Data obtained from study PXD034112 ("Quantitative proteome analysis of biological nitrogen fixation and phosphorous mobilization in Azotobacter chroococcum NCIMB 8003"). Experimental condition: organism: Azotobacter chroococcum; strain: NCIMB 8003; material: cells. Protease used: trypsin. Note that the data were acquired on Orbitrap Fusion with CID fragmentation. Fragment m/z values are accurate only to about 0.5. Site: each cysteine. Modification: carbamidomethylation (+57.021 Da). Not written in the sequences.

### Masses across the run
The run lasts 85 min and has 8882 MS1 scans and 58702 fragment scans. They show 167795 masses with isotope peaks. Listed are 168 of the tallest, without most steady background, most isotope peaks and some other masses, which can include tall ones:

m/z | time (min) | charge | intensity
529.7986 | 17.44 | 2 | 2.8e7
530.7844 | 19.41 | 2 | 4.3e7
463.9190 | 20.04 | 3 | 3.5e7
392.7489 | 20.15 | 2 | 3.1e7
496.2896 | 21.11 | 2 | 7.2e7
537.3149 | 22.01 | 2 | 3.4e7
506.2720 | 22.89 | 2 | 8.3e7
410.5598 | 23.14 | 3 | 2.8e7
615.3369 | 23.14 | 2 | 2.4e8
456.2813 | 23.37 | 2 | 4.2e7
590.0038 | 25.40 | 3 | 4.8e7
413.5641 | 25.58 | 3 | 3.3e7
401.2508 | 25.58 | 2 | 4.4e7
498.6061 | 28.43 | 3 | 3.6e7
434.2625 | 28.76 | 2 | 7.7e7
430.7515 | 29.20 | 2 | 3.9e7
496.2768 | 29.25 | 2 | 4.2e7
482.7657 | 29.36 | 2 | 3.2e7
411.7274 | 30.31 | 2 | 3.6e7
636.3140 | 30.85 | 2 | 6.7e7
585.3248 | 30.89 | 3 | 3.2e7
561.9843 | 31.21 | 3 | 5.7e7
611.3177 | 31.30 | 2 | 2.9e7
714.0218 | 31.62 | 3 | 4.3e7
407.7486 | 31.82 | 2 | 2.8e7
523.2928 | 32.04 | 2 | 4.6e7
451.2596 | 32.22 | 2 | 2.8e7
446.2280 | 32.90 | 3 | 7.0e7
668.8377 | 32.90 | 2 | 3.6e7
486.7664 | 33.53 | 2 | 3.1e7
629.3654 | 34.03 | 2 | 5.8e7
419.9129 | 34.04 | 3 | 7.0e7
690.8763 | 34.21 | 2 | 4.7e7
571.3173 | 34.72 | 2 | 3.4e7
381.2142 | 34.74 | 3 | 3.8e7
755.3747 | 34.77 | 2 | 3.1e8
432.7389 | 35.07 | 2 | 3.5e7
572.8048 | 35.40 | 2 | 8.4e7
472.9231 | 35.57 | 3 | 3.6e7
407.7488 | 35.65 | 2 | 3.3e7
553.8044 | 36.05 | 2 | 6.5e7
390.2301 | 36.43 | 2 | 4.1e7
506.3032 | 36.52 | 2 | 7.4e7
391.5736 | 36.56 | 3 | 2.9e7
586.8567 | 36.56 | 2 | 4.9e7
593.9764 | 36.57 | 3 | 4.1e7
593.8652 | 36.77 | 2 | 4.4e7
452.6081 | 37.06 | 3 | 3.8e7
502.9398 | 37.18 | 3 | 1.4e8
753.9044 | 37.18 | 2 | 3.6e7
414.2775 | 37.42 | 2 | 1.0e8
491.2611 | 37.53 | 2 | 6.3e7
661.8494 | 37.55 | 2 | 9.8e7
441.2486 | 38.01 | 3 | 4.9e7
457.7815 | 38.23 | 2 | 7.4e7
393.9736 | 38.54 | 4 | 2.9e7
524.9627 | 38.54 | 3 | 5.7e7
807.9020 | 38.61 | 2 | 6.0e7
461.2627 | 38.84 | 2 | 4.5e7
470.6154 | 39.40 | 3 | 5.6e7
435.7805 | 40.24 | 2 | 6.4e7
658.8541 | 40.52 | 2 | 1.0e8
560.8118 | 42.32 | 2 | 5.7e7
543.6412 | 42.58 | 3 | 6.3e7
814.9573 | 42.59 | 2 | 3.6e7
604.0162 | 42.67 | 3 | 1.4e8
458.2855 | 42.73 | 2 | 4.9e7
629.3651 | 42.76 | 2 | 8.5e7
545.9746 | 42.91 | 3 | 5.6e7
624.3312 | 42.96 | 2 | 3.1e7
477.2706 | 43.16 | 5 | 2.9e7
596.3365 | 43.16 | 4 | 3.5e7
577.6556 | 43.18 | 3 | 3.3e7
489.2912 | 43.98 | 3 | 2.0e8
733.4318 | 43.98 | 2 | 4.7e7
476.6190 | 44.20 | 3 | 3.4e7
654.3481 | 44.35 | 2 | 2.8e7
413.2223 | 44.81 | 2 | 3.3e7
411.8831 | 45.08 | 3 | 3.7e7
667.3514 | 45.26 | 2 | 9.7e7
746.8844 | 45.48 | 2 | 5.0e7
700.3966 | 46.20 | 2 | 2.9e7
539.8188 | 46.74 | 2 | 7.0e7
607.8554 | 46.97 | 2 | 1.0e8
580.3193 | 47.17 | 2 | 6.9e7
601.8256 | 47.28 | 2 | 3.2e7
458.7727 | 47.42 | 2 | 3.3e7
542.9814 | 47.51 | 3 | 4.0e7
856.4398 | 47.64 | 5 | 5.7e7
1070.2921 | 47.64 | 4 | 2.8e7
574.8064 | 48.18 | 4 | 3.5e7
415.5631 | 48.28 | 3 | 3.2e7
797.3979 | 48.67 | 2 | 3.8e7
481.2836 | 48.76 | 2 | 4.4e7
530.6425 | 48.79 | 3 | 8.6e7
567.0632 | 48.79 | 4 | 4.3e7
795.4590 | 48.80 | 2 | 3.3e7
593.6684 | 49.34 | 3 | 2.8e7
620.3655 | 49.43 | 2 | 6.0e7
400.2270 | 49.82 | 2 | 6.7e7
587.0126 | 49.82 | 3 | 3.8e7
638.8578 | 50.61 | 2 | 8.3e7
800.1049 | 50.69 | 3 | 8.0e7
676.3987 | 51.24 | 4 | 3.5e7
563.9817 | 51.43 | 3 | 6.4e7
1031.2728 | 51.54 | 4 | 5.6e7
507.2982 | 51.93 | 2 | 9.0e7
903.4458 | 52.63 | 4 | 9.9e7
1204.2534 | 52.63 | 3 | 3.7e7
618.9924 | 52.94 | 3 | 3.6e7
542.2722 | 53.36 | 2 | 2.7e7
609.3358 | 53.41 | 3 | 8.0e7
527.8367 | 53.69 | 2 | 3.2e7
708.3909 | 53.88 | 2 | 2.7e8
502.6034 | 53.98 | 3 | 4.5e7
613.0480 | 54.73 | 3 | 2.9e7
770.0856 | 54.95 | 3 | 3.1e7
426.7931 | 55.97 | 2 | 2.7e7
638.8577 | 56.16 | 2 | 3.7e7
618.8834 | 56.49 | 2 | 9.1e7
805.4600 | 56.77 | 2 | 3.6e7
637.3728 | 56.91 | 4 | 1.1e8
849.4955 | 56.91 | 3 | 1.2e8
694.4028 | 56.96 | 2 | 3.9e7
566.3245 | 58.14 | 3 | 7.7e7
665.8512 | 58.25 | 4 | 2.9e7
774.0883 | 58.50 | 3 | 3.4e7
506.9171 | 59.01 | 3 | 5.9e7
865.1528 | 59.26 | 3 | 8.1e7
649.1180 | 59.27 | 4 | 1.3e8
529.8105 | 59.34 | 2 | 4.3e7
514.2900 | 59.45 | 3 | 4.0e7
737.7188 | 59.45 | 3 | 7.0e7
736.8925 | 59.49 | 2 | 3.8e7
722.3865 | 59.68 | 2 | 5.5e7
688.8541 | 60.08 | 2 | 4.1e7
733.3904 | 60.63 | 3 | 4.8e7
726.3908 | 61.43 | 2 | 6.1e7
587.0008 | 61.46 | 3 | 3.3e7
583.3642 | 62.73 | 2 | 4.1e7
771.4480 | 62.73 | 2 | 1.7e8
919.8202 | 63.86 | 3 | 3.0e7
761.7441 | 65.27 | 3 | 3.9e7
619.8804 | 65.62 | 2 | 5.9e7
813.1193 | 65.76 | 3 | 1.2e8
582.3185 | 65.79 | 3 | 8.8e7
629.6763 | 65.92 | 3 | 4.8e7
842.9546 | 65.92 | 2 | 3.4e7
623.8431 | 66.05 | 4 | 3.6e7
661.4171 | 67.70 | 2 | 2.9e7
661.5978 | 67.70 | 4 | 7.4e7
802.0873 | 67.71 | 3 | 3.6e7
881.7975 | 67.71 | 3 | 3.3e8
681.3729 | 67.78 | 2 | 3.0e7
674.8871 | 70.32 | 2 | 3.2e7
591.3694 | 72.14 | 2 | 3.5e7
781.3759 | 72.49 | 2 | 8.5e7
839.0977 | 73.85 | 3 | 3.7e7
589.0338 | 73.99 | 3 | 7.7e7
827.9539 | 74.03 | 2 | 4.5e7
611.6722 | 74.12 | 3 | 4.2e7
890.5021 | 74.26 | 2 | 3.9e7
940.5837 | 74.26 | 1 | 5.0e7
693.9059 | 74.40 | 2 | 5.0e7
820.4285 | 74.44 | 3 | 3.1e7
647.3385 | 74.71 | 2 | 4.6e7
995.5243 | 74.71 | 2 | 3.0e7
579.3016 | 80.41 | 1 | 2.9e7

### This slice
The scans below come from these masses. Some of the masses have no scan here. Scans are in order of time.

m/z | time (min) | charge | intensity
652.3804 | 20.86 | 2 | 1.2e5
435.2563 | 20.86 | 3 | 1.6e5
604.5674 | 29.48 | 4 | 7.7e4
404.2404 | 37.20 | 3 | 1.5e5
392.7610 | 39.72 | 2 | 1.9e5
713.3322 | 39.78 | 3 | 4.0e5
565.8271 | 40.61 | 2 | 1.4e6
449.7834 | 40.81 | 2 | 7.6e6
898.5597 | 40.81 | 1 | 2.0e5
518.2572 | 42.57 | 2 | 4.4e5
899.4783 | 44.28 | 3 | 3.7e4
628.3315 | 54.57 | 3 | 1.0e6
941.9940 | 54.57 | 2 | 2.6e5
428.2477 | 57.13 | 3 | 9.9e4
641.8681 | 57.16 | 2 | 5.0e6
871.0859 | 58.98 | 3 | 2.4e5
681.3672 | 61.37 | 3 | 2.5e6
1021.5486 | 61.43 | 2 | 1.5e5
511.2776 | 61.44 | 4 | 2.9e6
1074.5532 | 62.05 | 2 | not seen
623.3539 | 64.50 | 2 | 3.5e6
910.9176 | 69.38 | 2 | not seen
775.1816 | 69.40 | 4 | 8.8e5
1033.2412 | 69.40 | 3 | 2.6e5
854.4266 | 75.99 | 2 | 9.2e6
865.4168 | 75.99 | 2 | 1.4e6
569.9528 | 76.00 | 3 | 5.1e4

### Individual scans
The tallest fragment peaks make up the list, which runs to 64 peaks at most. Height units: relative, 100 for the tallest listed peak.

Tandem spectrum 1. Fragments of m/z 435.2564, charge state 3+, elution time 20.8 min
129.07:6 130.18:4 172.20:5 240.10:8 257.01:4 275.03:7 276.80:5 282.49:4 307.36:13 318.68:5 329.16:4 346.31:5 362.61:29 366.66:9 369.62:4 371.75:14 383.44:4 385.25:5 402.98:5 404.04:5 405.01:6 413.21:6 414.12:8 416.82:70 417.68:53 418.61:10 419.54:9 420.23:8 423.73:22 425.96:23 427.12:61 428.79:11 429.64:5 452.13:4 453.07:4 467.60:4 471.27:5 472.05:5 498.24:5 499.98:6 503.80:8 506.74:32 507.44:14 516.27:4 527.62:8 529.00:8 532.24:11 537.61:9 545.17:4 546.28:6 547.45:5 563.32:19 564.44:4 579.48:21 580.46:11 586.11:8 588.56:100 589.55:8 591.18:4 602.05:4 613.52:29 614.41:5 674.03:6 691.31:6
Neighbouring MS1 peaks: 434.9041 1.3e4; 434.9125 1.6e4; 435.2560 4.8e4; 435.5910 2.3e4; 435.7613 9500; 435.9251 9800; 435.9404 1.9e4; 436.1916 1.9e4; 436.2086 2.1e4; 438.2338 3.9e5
Candidate: KYAAEQPLKGAK
ID confidence: 99%
Competing matches: none in contention
Fragment matches:
m/z 307.36: y6++
m/z 471.27: y9++
m/z 506.74: y10++
m/z 516.27: y5
m/z 546.28: b5-NH3
m/z 563.32: b5
m/z 564.44: b5 isotope
m/z 579.48: b11++ or y11-H2O++
m/z 588.56: y11++
m/z 613.52: y6
m/z 614.41: y6 isotope
m/z 691.31: b6

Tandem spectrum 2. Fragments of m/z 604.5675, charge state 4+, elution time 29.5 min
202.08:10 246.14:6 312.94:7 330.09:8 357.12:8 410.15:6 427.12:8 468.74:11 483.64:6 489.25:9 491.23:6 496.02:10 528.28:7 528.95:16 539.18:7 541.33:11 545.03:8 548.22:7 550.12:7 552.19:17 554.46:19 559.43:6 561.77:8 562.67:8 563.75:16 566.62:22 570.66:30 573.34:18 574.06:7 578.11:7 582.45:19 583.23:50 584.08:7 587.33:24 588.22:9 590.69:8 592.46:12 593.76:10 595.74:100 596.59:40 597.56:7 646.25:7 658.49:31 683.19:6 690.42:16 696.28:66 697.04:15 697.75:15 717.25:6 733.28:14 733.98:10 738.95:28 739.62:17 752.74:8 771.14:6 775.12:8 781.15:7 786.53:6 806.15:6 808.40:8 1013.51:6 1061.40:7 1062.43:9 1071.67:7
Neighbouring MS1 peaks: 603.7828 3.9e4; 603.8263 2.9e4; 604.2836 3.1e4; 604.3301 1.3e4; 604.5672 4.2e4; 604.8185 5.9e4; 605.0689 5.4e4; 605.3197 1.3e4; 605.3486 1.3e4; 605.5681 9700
Candidate: unidentified

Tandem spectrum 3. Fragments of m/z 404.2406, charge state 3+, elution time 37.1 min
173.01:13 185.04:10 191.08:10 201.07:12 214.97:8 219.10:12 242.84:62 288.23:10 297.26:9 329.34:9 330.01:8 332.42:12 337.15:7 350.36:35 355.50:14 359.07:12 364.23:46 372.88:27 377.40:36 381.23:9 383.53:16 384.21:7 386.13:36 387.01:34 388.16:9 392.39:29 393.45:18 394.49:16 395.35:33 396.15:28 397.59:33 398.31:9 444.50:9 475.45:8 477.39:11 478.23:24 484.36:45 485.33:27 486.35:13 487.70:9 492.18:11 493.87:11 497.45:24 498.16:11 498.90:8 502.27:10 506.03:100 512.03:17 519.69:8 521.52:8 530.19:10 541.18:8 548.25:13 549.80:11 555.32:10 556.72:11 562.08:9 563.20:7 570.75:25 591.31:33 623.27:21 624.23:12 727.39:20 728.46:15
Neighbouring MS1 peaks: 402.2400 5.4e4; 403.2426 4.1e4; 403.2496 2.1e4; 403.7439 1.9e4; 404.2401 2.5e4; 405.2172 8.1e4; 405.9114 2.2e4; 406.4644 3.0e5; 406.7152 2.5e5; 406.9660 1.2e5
Candidate: AEARGELPVLR
ID confidence: 99%
Competing matches: none in contention
Fragment matches:
m/z 173.01: a2
m/z 201.07: b2
m/z 214.97: b4++
m/z 242.84: y4++ or b5++
m/z 288.23: y2
m/z 364.23: b7++ or y6++
m/z 392.39: y7++
m/z 484.36: y4
m/z 506.03: y9++
m/z 727.39: b7

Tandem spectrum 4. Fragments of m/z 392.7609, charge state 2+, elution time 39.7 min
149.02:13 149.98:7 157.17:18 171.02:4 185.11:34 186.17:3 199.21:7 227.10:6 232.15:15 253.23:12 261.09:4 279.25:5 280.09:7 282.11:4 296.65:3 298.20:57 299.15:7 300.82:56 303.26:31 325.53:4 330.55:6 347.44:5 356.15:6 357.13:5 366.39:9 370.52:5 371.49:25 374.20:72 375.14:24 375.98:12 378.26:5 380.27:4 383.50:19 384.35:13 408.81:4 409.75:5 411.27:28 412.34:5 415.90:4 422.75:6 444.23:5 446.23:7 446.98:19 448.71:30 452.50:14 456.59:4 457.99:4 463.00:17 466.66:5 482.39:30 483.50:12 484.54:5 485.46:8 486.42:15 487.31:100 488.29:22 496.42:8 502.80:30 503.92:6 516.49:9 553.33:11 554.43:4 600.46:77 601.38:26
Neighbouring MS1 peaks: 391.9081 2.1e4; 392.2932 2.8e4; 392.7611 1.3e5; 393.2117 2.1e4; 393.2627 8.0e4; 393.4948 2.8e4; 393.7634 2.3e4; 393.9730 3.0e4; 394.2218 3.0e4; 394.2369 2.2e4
Candidate: ALIIAAGR
ID confidence: 95%
Competing matches: none in contention
Fragment matches:
m/z 157.17: a2 or y1-H2O
m/z 185.11: b2
m/z 232.15: y2
m/z 298.20: b3
m/z 300.82: y6++
m/z 303.26: y3
m/z 374.20: y4
m/z 375.14: y4 isotope
m/z 411.27: b4
m/z 412.34: b4 isotope
m/z 482.39: b5
m/z 483.50: b5 isotope
m/z 487.31: y5
m/z 488.29: y5 isotope
m/z 553.33: b6
m/z 554.43: b6 isotope
m/z 600.46: y6
m/z 601.38: y6 isotope

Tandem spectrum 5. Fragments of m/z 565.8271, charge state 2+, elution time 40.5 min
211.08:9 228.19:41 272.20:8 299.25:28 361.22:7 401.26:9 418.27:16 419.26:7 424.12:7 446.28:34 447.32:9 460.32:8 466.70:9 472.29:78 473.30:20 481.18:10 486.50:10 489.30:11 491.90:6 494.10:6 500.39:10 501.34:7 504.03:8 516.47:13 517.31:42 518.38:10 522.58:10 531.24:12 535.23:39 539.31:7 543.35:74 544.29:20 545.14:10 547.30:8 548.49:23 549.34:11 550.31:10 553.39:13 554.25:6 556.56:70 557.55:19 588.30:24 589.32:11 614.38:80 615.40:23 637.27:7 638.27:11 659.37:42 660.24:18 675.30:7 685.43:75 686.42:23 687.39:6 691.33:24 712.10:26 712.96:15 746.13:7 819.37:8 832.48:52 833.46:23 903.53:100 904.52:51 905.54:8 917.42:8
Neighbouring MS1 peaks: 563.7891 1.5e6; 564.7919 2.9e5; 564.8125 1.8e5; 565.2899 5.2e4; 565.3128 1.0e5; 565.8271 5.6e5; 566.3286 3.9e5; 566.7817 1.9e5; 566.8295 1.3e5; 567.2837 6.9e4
Candidate: VQAFAAAPVTR
ID confidence: 99%
Competing matches: none in contention
Fragment matches:
m/z 211.08: b2-NH3
m/z 228.19: b2
m/z 272.20: y5++
m/z 299.25: b3
m/z 418.27: a4
m/z 446.28: b4
m/z 447.32: b4 isotope
m/z 472.29: y4
m/z 473.30: y4 isotope
m/z 489.30: a5
m/z 516.47: y10++
m/z 517.31: b5
m/z 518.38: b5 isotope
m/z 543.35: y5
m/z 544.29: y5 isotope
m/z 556.56: prec-H2O++
m/z 588.30: b6
m/z 589.32: b6 isotope
m/z 614.38: y6
m/z 615.40: y6 isotope
m/z 659.37: b7
m/z 660.24: b7 isotope
m/z 685.43: y7
m/z 686.42: y7 isotope
m/z 832.48: y8
m/z 833.46: y8 isotope
m/z 903.53: y9
m/z 904.52: y9 isotope

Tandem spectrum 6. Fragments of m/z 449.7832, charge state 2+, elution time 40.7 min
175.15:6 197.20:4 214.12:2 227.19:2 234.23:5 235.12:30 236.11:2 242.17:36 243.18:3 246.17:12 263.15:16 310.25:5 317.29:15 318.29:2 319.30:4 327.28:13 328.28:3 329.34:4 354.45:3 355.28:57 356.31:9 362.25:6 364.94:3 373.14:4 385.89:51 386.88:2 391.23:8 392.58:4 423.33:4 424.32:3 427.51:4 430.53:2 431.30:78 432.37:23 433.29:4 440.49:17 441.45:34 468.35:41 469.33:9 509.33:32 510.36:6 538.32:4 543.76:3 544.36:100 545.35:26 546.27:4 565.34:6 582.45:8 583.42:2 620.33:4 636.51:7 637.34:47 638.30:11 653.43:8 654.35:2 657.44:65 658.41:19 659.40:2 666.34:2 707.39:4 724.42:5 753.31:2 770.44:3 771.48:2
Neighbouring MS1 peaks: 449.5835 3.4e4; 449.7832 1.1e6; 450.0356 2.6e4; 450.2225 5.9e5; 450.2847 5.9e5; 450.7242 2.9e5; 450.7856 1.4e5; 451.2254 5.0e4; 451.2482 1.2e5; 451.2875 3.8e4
Candidate: GAILLNAAR
ID confidence: 99%
Competing matches: none in contention
Fragment matches:
m/z 175.15: y1
m/z 242.17: b3
m/z 246.17: y2
m/z 317.29: y3
m/z 327.28: a4
m/z 355.28: b4
m/z 356.31: b4 isotope
m/z 385.89: y7++
m/z 431.30: y4
m/z 432.37: y4 isotope
m/z 468.35: b5
m/z 469.33: b5 isotope
m/z 544.36: y5
m/z 545.35: y5 isotope
m/z 565.34: b6-NH3
m/z 582.45: b6
m/z 583.42: b6 isotope
m/z 653.43: b7
m/z 654.35: b7 isotope
m/z 657.44: y6
m/z 658.41: y6 isotope
m/z 707.39: b8-NH3
m/z 724.42: b8
m/z 770.44: y7
m/z 771.48: y7 isotope

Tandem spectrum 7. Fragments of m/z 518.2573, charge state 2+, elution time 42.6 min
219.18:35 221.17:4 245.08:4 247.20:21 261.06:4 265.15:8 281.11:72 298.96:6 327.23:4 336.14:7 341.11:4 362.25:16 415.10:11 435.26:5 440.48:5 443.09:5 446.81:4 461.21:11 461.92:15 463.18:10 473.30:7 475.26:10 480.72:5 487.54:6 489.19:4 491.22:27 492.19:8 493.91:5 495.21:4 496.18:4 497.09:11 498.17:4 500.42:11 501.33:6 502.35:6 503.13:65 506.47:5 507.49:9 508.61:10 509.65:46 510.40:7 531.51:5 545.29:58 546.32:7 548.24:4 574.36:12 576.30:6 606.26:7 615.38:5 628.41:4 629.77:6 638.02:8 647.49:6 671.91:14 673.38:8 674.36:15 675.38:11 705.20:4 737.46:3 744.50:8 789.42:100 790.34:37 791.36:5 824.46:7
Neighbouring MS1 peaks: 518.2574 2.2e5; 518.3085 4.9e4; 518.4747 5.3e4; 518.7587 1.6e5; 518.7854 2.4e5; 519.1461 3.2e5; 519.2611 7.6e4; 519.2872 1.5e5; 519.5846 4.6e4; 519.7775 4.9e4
Candidate: FVDEPCLR
ID confidence: 85%
Competing matches: none in contention
Fragment matches:
m/z 219.18: a2
m/z 247.20: b2
m/z 362.25: b3
m/z 473.30: b4-H2O
m/z 491.22: b4
m/z 492.19: b4 isotope
m/z 509.65: prec-H2O++
m/z 545.29: y4
m/z 546.32: y4 isotope
m/z 674.36: y5
m/z 789.42: y6
m/z 790.34: y6 isotope

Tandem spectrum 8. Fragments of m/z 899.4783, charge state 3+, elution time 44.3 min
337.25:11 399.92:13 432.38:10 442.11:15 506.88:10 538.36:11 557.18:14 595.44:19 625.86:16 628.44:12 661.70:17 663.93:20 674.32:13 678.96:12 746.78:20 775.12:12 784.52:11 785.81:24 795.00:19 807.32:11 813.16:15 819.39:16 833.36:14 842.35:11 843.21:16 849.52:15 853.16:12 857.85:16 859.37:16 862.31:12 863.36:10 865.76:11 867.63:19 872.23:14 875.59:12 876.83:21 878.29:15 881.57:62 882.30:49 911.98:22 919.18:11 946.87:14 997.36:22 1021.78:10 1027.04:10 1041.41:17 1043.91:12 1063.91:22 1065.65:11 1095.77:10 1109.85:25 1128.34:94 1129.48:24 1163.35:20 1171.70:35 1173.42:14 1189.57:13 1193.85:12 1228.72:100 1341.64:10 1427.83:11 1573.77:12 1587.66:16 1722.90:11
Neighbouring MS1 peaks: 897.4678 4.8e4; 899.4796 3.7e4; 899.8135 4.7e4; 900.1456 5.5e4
Candidate: IQISPANTGKVPNTSPTAASSGADLNGK
ID confidence: 40%
Competing matches: none in contention
Fragment matches:
m/z 442.11: b4
m/z 674.32: y7
m/z 807.32: b8-H2O
m/z 819.39: y26+++
m/z 882.30: b9
m/z 919.18: y10
m/z 1043.91: y22++
m/z 1128.34: y24++
m/z 1171.70: y25++
m/z 1189.57: b12-NH3
m/z 1587.66: y17

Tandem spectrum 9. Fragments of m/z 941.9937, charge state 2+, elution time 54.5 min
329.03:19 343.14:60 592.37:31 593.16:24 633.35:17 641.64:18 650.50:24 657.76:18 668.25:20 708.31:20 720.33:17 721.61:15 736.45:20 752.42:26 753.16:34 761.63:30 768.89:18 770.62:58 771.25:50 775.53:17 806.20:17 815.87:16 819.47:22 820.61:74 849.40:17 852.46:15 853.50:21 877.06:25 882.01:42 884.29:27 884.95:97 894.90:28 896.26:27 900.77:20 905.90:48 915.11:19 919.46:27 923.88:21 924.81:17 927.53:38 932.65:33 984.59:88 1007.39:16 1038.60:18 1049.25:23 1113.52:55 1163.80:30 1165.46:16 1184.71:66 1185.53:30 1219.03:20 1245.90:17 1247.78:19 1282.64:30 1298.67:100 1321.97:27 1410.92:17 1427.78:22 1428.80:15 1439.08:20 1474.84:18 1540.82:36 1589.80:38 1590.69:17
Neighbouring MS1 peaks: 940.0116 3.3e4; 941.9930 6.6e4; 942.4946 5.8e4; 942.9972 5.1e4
Candidate: DQVLENAETYKAQVFK
ID confidence: 99%
Competing matches: none in contention
Fragment matches:
m/z 343.14: b3
m/z 592.37: y5
m/z 720.33: y6
m/z 752.42: b7-H2O
m/z 771.25: y13++
m/z 820.61: y14++
m/z 884.95: y15++
m/z 932.65: prec-H2O++
m/z 984.59: y8
m/z 1113.52: y9
m/z 1184.71: y10
m/z 1185.53: y10 isotope
m/z 1298.67: y11
m/z 1427.78: y12
m/z 1428.80: y12 isotope
m/z 1540.82: y13
m/z 1589.80: b14
m/z 1590.69: b14 isotope

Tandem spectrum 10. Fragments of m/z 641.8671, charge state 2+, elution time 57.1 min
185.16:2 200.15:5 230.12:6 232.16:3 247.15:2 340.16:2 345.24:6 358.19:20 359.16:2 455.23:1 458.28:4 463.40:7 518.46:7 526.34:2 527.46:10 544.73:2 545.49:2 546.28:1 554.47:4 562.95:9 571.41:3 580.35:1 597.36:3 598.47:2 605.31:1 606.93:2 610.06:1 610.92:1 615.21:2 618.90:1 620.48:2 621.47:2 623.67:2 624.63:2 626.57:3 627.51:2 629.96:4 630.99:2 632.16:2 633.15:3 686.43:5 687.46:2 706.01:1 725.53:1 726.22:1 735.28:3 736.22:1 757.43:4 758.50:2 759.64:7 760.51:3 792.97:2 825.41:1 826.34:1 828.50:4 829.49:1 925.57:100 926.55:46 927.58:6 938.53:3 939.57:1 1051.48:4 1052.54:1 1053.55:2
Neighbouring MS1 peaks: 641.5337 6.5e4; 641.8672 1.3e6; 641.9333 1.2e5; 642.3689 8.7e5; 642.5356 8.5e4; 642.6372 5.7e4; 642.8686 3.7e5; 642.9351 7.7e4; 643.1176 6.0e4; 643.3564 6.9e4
Candidate: SAAQPAADLLLGR
ID confidence: 99%
Competing matches: none in contention
Fragment matches:
m/z 230.12: b3
m/z 232.16: y2
m/z 340.16: b4-H2O
m/z 345.24: y3
m/z 358.19: b4
m/z 359.16: b4 isotope
m/z 458.28: y4
m/z 463.40: y9++
m/z 526.34: b6
m/z 527.46: y10++
m/z 562.95: y11++
m/z 571.41: y5
m/z 597.36: b7
m/z 686.43: y6
m/z 687.46: y6 isotope
m/z 757.43: y7
m/z 758.50: y7 isotope
m/z 828.50: y8
m/z 829.49: y8 isotope
m/z 925.57: y9
m/z 926.55: y9 isotope
m/z 938.53: b10
m/z 939.57: b10 isotope
m/z 1051.48: b11
m/z 1052.54: b11 isotope
m/z 1053.55: y10

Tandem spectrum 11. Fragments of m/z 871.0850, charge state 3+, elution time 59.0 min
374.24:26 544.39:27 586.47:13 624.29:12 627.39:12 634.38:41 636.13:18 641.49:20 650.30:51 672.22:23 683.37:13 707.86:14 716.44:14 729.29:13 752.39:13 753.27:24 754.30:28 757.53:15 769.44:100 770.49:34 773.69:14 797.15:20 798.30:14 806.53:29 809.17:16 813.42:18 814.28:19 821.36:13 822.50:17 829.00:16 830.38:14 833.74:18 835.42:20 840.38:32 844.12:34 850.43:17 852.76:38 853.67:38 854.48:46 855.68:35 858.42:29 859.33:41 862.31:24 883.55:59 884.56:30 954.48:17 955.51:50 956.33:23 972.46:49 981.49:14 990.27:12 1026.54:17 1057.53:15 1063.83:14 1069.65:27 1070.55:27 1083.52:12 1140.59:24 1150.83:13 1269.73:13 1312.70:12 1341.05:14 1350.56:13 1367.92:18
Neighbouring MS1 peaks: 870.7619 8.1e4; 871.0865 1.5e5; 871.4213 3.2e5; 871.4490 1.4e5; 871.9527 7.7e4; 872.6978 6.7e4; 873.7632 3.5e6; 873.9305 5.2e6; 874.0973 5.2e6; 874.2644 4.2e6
Candidate: IQDGEYAKM(ox)FISEGATGYPSMTAK
ID confidence: 90%
Competing matches: none in contention
Fragment matches:
m/z 634.38: y6
m/z 636.13: y18+++
m/z 650.30: y13++
m/z 829.00: b15++
m/z 833.74: y23+++
m/z 854.48: y8
m/z 955.51: y9
m/z 956.33: y9 isotope
m/z 1026.54: y10
m/z 1083.52: y11
m/z 1312.70: b11

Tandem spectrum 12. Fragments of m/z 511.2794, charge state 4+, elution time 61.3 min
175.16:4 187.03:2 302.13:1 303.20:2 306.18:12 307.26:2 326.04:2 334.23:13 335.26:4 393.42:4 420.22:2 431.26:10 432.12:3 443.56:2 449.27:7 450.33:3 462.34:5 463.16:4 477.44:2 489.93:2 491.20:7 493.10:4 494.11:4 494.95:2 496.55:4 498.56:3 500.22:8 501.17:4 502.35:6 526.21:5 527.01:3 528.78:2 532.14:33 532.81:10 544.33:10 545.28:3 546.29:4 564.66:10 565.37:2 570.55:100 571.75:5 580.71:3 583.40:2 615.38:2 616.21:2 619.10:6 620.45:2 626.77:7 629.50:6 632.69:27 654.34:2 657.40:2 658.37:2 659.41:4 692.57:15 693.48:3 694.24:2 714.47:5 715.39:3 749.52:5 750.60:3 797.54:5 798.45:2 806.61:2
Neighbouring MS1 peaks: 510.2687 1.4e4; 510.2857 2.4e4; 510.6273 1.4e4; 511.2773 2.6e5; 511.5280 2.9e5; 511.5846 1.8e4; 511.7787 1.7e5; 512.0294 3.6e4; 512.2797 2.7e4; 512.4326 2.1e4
Candidate: FWDPLFAKDHAGLLQQR
ID confidence: 99%
Competing matches: none in contention
Fragment matches:
m/z 175.16: y1
m/z 303.20: y2
m/z 306.18: a2
m/z 334.23: b2
m/z 431.26: y3
m/z 432.12: y3 isotope
m/z 449.27: b3
m/z 450.33: b3 isotope
m/z 532.14: y14+++
m/z 544.33: y4
m/z 545.28: y4 isotope
m/z 546.29: b4
m/z 564.66: y15-H2O+++ or y15-NH3+++
m/z 570.55: y15+++
m/z 583.40: y10++
m/z 632.69: y16+++
m/z 657.40: y5
m/z 659.41: b5
m/z 692.57: y12++
m/z 714.47: y6

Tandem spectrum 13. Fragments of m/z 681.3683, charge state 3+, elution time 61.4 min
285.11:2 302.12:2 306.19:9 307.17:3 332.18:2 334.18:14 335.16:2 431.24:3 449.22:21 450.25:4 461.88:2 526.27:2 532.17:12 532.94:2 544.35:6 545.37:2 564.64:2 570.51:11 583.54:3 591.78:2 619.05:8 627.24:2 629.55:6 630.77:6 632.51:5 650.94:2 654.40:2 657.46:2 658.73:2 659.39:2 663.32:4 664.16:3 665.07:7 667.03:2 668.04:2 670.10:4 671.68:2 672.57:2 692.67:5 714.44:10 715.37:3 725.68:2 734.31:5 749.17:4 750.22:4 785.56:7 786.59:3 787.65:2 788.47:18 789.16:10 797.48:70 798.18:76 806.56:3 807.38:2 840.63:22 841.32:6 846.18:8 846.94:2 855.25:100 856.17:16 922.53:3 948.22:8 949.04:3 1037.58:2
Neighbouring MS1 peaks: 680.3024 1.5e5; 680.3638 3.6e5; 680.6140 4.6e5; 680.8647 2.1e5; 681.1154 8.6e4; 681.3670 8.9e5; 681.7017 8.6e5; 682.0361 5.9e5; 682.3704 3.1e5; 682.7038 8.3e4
The same neutral mass as scan 12, at another charge and at about the same time. Recurring here: that scan's b2, b3, b5, y4, y5, y6, y10++ and y15+++.
Candidate: FWDPLFAKDHAGLLQQR
ID confidence: 99%
Competing matches: none in contention
Fragment matches:
m/z 306.19: a2
m/z 334.18: b2
m/z 449.22: b3
m/z 450.25: b3 isotope
m/z 532.17: y14+++ or b14-H2O+++
m/z 544.35: y4
m/z 545.37: y4 isotope
m/z 570.51: y15+++
m/z 583.54: y10++
m/z 619.05: y11++
m/z 629.55: b10++
m/z 657.46: y5
m/z 659.39: b5
m/z 665.07: b11++
m/z 714.44: y6
m/z 715.37: y6 isotope
m/z 749.17: y13++
m/z 785.56: y7
m/z 786.59: y7 isotope
m/z 788.47: b6-H2O or y14-H2O++
m/z 797.48: y14++
m/z 855.25: y15++
m/z 922.53: y8
m/z 948.22: y16++
m/z 1037.58: y9

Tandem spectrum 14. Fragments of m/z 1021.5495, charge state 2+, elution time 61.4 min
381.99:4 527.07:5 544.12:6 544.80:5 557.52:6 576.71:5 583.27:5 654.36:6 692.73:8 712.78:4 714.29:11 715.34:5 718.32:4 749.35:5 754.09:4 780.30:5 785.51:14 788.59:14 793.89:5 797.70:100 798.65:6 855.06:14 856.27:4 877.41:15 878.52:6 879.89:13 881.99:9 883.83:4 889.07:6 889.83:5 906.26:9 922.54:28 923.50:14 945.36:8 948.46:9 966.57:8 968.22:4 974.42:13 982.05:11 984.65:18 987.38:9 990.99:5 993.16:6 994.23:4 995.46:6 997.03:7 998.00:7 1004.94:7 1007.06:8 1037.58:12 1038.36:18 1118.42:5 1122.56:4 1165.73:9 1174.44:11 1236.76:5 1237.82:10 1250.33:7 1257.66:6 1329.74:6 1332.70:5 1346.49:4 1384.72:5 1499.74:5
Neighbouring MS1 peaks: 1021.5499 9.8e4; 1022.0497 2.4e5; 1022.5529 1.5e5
Same neutral mass as scan 13, in a different charge state and at about the same time. Shared peaks include that scan's y6, y7, y8, y9, y14++, y15++ and y16++.
Candidate: FWDPLFAKDHAGLLQQR
ID confidence: 99%
Competing matches: none in contention
Fragment matches:
m/z 714.29: y6
m/z 715.34: y6 isotope
m/z 785.51: y7
m/z 788.59: y14-H2O++ or b6-H2O
m/z 797.70: y14++
m/z 855.06: y15++
m/z 877.41: b7
m/z 878.52: b7 isotope
m/z 922.54: y8
m/z 923.50: y8 isotope
m/z 948.46: y16++
m/z 1037.58: y9
m/z 1165.73: y10
m/z 1236.76: y11
m/z 1257.66: b10

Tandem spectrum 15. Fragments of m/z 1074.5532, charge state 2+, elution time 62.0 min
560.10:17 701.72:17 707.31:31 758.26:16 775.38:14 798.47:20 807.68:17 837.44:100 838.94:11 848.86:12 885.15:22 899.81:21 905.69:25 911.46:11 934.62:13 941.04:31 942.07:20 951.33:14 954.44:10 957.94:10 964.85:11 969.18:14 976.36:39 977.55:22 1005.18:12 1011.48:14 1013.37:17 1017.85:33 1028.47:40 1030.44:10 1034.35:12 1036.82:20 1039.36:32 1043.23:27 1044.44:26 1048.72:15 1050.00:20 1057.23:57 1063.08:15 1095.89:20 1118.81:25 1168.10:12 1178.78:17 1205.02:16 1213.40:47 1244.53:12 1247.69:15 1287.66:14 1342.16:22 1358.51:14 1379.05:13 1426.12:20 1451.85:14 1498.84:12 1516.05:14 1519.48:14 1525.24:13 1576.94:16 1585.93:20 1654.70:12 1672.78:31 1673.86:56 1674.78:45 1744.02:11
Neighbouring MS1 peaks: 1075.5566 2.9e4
Candidate: VAAYAPGDTVNLADNVYAAPR
ID confidence: 75%
Competing matches: none in contention
Fragment matches:
m/z 976.36: y9
m/z 977.55: y9 isotope
m/z 1358.51: b14
m/z 1654.70: y16-H2O
m/z 1672.78: y16
m/z 1744.02: y17

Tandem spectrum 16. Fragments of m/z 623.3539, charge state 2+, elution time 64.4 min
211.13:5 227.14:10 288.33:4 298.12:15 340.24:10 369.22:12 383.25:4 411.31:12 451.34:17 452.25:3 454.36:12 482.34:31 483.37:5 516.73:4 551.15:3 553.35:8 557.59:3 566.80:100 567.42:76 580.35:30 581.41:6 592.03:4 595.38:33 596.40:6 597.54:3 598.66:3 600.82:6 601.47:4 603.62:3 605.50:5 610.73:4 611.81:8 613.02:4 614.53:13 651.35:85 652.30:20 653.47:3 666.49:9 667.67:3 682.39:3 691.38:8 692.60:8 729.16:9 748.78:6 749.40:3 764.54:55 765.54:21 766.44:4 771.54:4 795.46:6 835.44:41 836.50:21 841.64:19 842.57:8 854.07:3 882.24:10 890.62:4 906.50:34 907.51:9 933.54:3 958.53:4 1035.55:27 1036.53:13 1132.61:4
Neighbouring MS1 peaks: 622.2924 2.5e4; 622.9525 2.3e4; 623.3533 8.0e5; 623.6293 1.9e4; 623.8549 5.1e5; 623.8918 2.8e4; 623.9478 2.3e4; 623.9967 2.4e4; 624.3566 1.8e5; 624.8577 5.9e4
Candidate: LPEAAIAEYLR
ID confidence: 99%
Competing matches: none in contention
Fragment matches:
m/z 211.13: b2
m/z 288.33: y2
m/z 340.24: b3
m/z 383.25: a4
m/z 411.31: b4
m/z 451.34: y3
m/z 452.25: y3 isotope
m/z 482.34: b5
m/z 483.37: b5 isotope
m/z 566.80: y10++
m/z 580.35: y4
m/z 581.41: y4 isotope
m/z 595.38: b6
m/z 596.40: b6 isotope
m/z 614.53: prec-H2O++
m/z 651.35: y5
m/z 652.30: y5 isotope
m/z 666.49: b7
m/z 667.67: b7 isotope
m/z 764.54: y6
m/z 765.54: y6 isotope
m/z 795.46: b8
m/z 835.44: y7
m/z 836.50: y7 isotope
m/z 906.50: y8
m/z 907.51: y8 isotope
m/z 958.53: b9
m/z 1035.55: y9
m/z 1036.53: y9 isotope
m/z 1132.61: y10

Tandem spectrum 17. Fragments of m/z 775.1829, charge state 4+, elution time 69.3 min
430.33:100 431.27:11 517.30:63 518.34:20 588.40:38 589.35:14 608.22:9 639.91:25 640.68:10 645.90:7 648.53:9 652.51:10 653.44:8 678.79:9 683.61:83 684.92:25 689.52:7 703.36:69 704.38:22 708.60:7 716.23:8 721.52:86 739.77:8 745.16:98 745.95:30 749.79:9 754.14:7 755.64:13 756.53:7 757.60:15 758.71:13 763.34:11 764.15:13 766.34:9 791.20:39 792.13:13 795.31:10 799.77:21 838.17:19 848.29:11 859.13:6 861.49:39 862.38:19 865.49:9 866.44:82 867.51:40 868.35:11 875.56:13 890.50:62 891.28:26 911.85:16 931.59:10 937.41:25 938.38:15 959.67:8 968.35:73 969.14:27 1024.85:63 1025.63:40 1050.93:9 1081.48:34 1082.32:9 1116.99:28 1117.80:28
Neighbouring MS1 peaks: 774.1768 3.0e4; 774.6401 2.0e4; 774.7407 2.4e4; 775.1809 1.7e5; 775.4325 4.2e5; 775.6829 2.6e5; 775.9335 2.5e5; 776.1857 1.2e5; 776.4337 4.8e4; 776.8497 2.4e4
Candidate: ALAKPTLVAPDEFRAPGSLLLAYDASPSAR
ID confidence: 90%
Competing matches: none in contention
Fragment matches:
m/z 430.33: y4
m/z 431.27: y4 isotope
m/z 517.30: y5
m/z 518.34: y5 isotope
m/z 588.40: y6
m/z 589.35: y6 isotope
m/z 645.90: b19+++
m/z 683.61: b20+++
m/z 703.36: y7
m/z 704.38: y7 isotope
m/z 745.16: y21+++ or b22+++
m/z 755.64: b14++
m/z 791.20: b15++
m/z 859.13: b17-H2O++
m/z 861.49: b25+++
m/z 865.49: b9
m/z 866.44: y8
m/z 867.51: y8 isotope
m/z 890.50: b26+++
m/z 911.85: b18++
m/z 937.41: y9
m/z 938.38: y9 isotope
m/z 968.35: b19++
m/z 1024.85: b20++
m/z 1081.48: b21++
m/z 1116.99: b22++ or y21++

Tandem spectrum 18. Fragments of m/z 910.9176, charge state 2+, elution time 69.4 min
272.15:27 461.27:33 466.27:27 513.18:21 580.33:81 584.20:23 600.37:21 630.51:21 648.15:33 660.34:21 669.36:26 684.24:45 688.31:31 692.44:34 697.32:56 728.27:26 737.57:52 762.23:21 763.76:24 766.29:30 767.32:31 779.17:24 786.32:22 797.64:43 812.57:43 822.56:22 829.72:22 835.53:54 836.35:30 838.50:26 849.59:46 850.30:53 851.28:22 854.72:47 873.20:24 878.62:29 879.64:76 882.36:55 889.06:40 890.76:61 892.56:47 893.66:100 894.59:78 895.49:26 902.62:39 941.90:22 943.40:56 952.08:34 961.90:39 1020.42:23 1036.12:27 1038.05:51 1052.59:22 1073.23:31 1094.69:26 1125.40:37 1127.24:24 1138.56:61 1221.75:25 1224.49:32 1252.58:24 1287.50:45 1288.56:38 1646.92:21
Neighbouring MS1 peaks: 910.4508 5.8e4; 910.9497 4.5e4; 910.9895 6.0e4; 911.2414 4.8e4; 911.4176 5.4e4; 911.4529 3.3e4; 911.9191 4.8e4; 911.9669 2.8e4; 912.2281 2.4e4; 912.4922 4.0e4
Candidate: LYAWYDNEWGYANR
ID confidence: 95%
Competing matches: none in contention
Fragment matches:
m/z 272.15: y2-NH3
m/z 580.33: y5
m/z 669.36: a5
m/z 697.32: b5
m/z 728.27: y11-H2O++
m/z 737.57: y11++
m/z 766.29: y6
m/z 812.57: b6
m/z 854.72: y13++
m/z 1287.50: y10
m/z 1288.56: y10 isotope
m/z 1646.92: b13

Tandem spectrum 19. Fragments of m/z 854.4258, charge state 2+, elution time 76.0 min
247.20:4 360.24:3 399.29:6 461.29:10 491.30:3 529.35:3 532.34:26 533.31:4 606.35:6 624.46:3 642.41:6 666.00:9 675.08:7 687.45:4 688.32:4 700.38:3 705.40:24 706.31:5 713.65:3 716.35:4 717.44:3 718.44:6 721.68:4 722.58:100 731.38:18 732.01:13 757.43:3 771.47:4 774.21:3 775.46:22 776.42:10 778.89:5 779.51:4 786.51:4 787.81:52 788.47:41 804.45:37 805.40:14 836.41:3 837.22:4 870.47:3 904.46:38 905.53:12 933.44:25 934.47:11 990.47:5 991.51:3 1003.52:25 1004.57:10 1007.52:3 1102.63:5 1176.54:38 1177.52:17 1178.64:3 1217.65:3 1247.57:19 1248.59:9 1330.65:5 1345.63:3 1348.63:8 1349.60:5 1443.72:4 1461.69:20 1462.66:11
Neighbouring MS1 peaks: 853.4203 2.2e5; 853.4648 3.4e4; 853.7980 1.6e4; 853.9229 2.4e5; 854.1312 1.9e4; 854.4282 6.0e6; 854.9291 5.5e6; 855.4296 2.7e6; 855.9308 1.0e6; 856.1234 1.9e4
Candidate: AQYGADVVEGWATLLD
ID confidence: 99%
Competing matches: none in contention
Fragment matches:
m/z 247.20: y2
m/z 360.24: y3
m/z 461.29: y4
m/z 491.30: b5
m/z 532.34: y5
m/z 533.31: y5 isotope
m/z 606.35: b6
m/z 687.45: b7-H2O
m/z 700.38: y6-H2O
m/z 705.40: b7
m/z 706.31: b7 isotope
m/z 718.44: y6
m/z 757.43: y7-H2O
m/z 775.46: y7
m/z 776.42: y7 isotope
m/z 786.51: b8-H2O
m/z 804.45: b8
m/z 805.40: b8 isotope
m/z 904.46: y8
m/z 905.53: y8 isotope
m/z 933.44: b9
m/z 934.47: b9 isotope
m/z 990.47: b10
m/z 991.51: b10 isotope
m/z 1003.52: y9
m/z 1004.57: y9 isotope
m/z 1102.63: y10
m/z 1176.54: b11
m/z 1177.52: b11 isotope
m/z 1217.65: y11
m/z 1247.57: b12
m/z 1248.59: b12 isotope
m/z 1330.65: b13-H2O
m/z 1345.63: y13
m/z 1348.63: b13
m/z 1349.60: b13 isotope
m/z 1443.72: b14-H2O
m/z 1461.69: b14
m/z 1462.66: b14 isotope

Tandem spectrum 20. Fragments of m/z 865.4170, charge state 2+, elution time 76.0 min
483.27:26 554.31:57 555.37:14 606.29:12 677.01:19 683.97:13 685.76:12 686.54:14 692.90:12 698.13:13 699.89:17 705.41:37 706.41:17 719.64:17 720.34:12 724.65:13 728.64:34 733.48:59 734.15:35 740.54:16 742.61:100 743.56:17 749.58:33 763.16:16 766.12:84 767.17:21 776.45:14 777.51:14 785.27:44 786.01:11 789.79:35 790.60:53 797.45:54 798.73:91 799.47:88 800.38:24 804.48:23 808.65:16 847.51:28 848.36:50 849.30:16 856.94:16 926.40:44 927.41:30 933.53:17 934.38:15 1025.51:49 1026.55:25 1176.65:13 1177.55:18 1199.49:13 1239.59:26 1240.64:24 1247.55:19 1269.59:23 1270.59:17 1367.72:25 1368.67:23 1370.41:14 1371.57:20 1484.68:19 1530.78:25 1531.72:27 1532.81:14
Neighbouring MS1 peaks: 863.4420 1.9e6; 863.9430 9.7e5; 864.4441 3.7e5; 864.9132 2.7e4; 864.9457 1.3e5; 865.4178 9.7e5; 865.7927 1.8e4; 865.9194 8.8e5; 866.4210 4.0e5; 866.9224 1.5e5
Candidate: no reliable match

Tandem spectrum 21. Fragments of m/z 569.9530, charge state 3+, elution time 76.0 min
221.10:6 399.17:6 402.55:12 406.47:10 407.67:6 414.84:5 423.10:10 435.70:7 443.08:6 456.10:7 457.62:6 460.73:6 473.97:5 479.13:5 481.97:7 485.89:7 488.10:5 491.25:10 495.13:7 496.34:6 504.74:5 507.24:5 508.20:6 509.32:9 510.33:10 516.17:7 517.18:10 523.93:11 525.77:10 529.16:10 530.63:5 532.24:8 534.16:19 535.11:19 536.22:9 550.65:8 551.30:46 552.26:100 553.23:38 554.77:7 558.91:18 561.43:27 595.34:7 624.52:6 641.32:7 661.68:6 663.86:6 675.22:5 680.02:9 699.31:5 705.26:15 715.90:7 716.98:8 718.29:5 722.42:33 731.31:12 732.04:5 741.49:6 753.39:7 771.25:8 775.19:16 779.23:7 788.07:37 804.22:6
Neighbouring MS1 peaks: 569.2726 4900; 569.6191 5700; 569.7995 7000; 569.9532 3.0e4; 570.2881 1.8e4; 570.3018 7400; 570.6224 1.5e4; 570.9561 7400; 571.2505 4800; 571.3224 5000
The same neutral mass as scan 19, at another charge and at about the same time. The peaks in common include that scan's b5, b7, b8, y5, y6 and y7.
Candidate: AQYGADVVEGWATLLD
ID confidence: 90%
Competing matches: none in contention
Fragment matches:
m/z 402.55: b8++
m/z 491.25: b5
m/z 532.24: y5
m/z 705.26: b7
m/z 718.29: y6
m/z 722.42: b14-H2O++
m/z 731.31: b14++
m/z 775.19: y7
m/z 788.07: b15++
m/z 804.22: b8

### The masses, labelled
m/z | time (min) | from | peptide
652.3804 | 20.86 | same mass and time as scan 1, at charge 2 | KYAAEQPLKGAK
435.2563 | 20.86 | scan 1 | KYAAEQPLKGAK
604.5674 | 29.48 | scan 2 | no label
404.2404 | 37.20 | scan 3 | AEARGELPVLR
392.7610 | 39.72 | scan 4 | ALIIAAGR
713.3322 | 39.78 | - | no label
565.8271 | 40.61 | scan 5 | VQAFAAAPVTR
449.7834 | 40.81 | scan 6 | GAILLNAAR
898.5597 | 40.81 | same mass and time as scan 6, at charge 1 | GAILLNAAR
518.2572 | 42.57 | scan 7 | FVDEPCLR
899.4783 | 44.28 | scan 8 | IQISPANTGKVPNTSPTAASSGADLNGK (only a guess)
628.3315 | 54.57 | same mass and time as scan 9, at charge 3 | DQVLENAETYKAQVFK
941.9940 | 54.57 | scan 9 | DQVLENAETYKAQVFK
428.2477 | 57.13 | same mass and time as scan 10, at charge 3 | SAAQPAADLLLGR
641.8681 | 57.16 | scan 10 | SAAQPAADLLLGR
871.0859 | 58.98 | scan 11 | IQDGEYAKM(ox)FISEGATGYPSMTAK
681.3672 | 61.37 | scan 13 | FWDPLFAKDHAGLLQQR
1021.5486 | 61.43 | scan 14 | FWDPLFAKDHAGLLQQR
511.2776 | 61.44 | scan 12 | FWDPLFAKDHAGLLQQR
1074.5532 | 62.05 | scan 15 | VAAYAPGDTVNLADNVYAAPR (uncertain)
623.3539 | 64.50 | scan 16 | LPEAAIAEYLR
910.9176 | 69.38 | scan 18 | LYAWYDNEWGYANR
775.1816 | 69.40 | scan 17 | ALAKPTLVAPDEFRAPGSLLLAYDASPSAR
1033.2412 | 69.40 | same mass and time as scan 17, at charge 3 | ALAKPTLVAPDEFRAPGSLLLAYDASPSAR
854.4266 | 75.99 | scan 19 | AQYGADVVEGWATLLD
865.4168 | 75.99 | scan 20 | no label
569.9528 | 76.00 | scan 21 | AQYGADVVEGWATLLD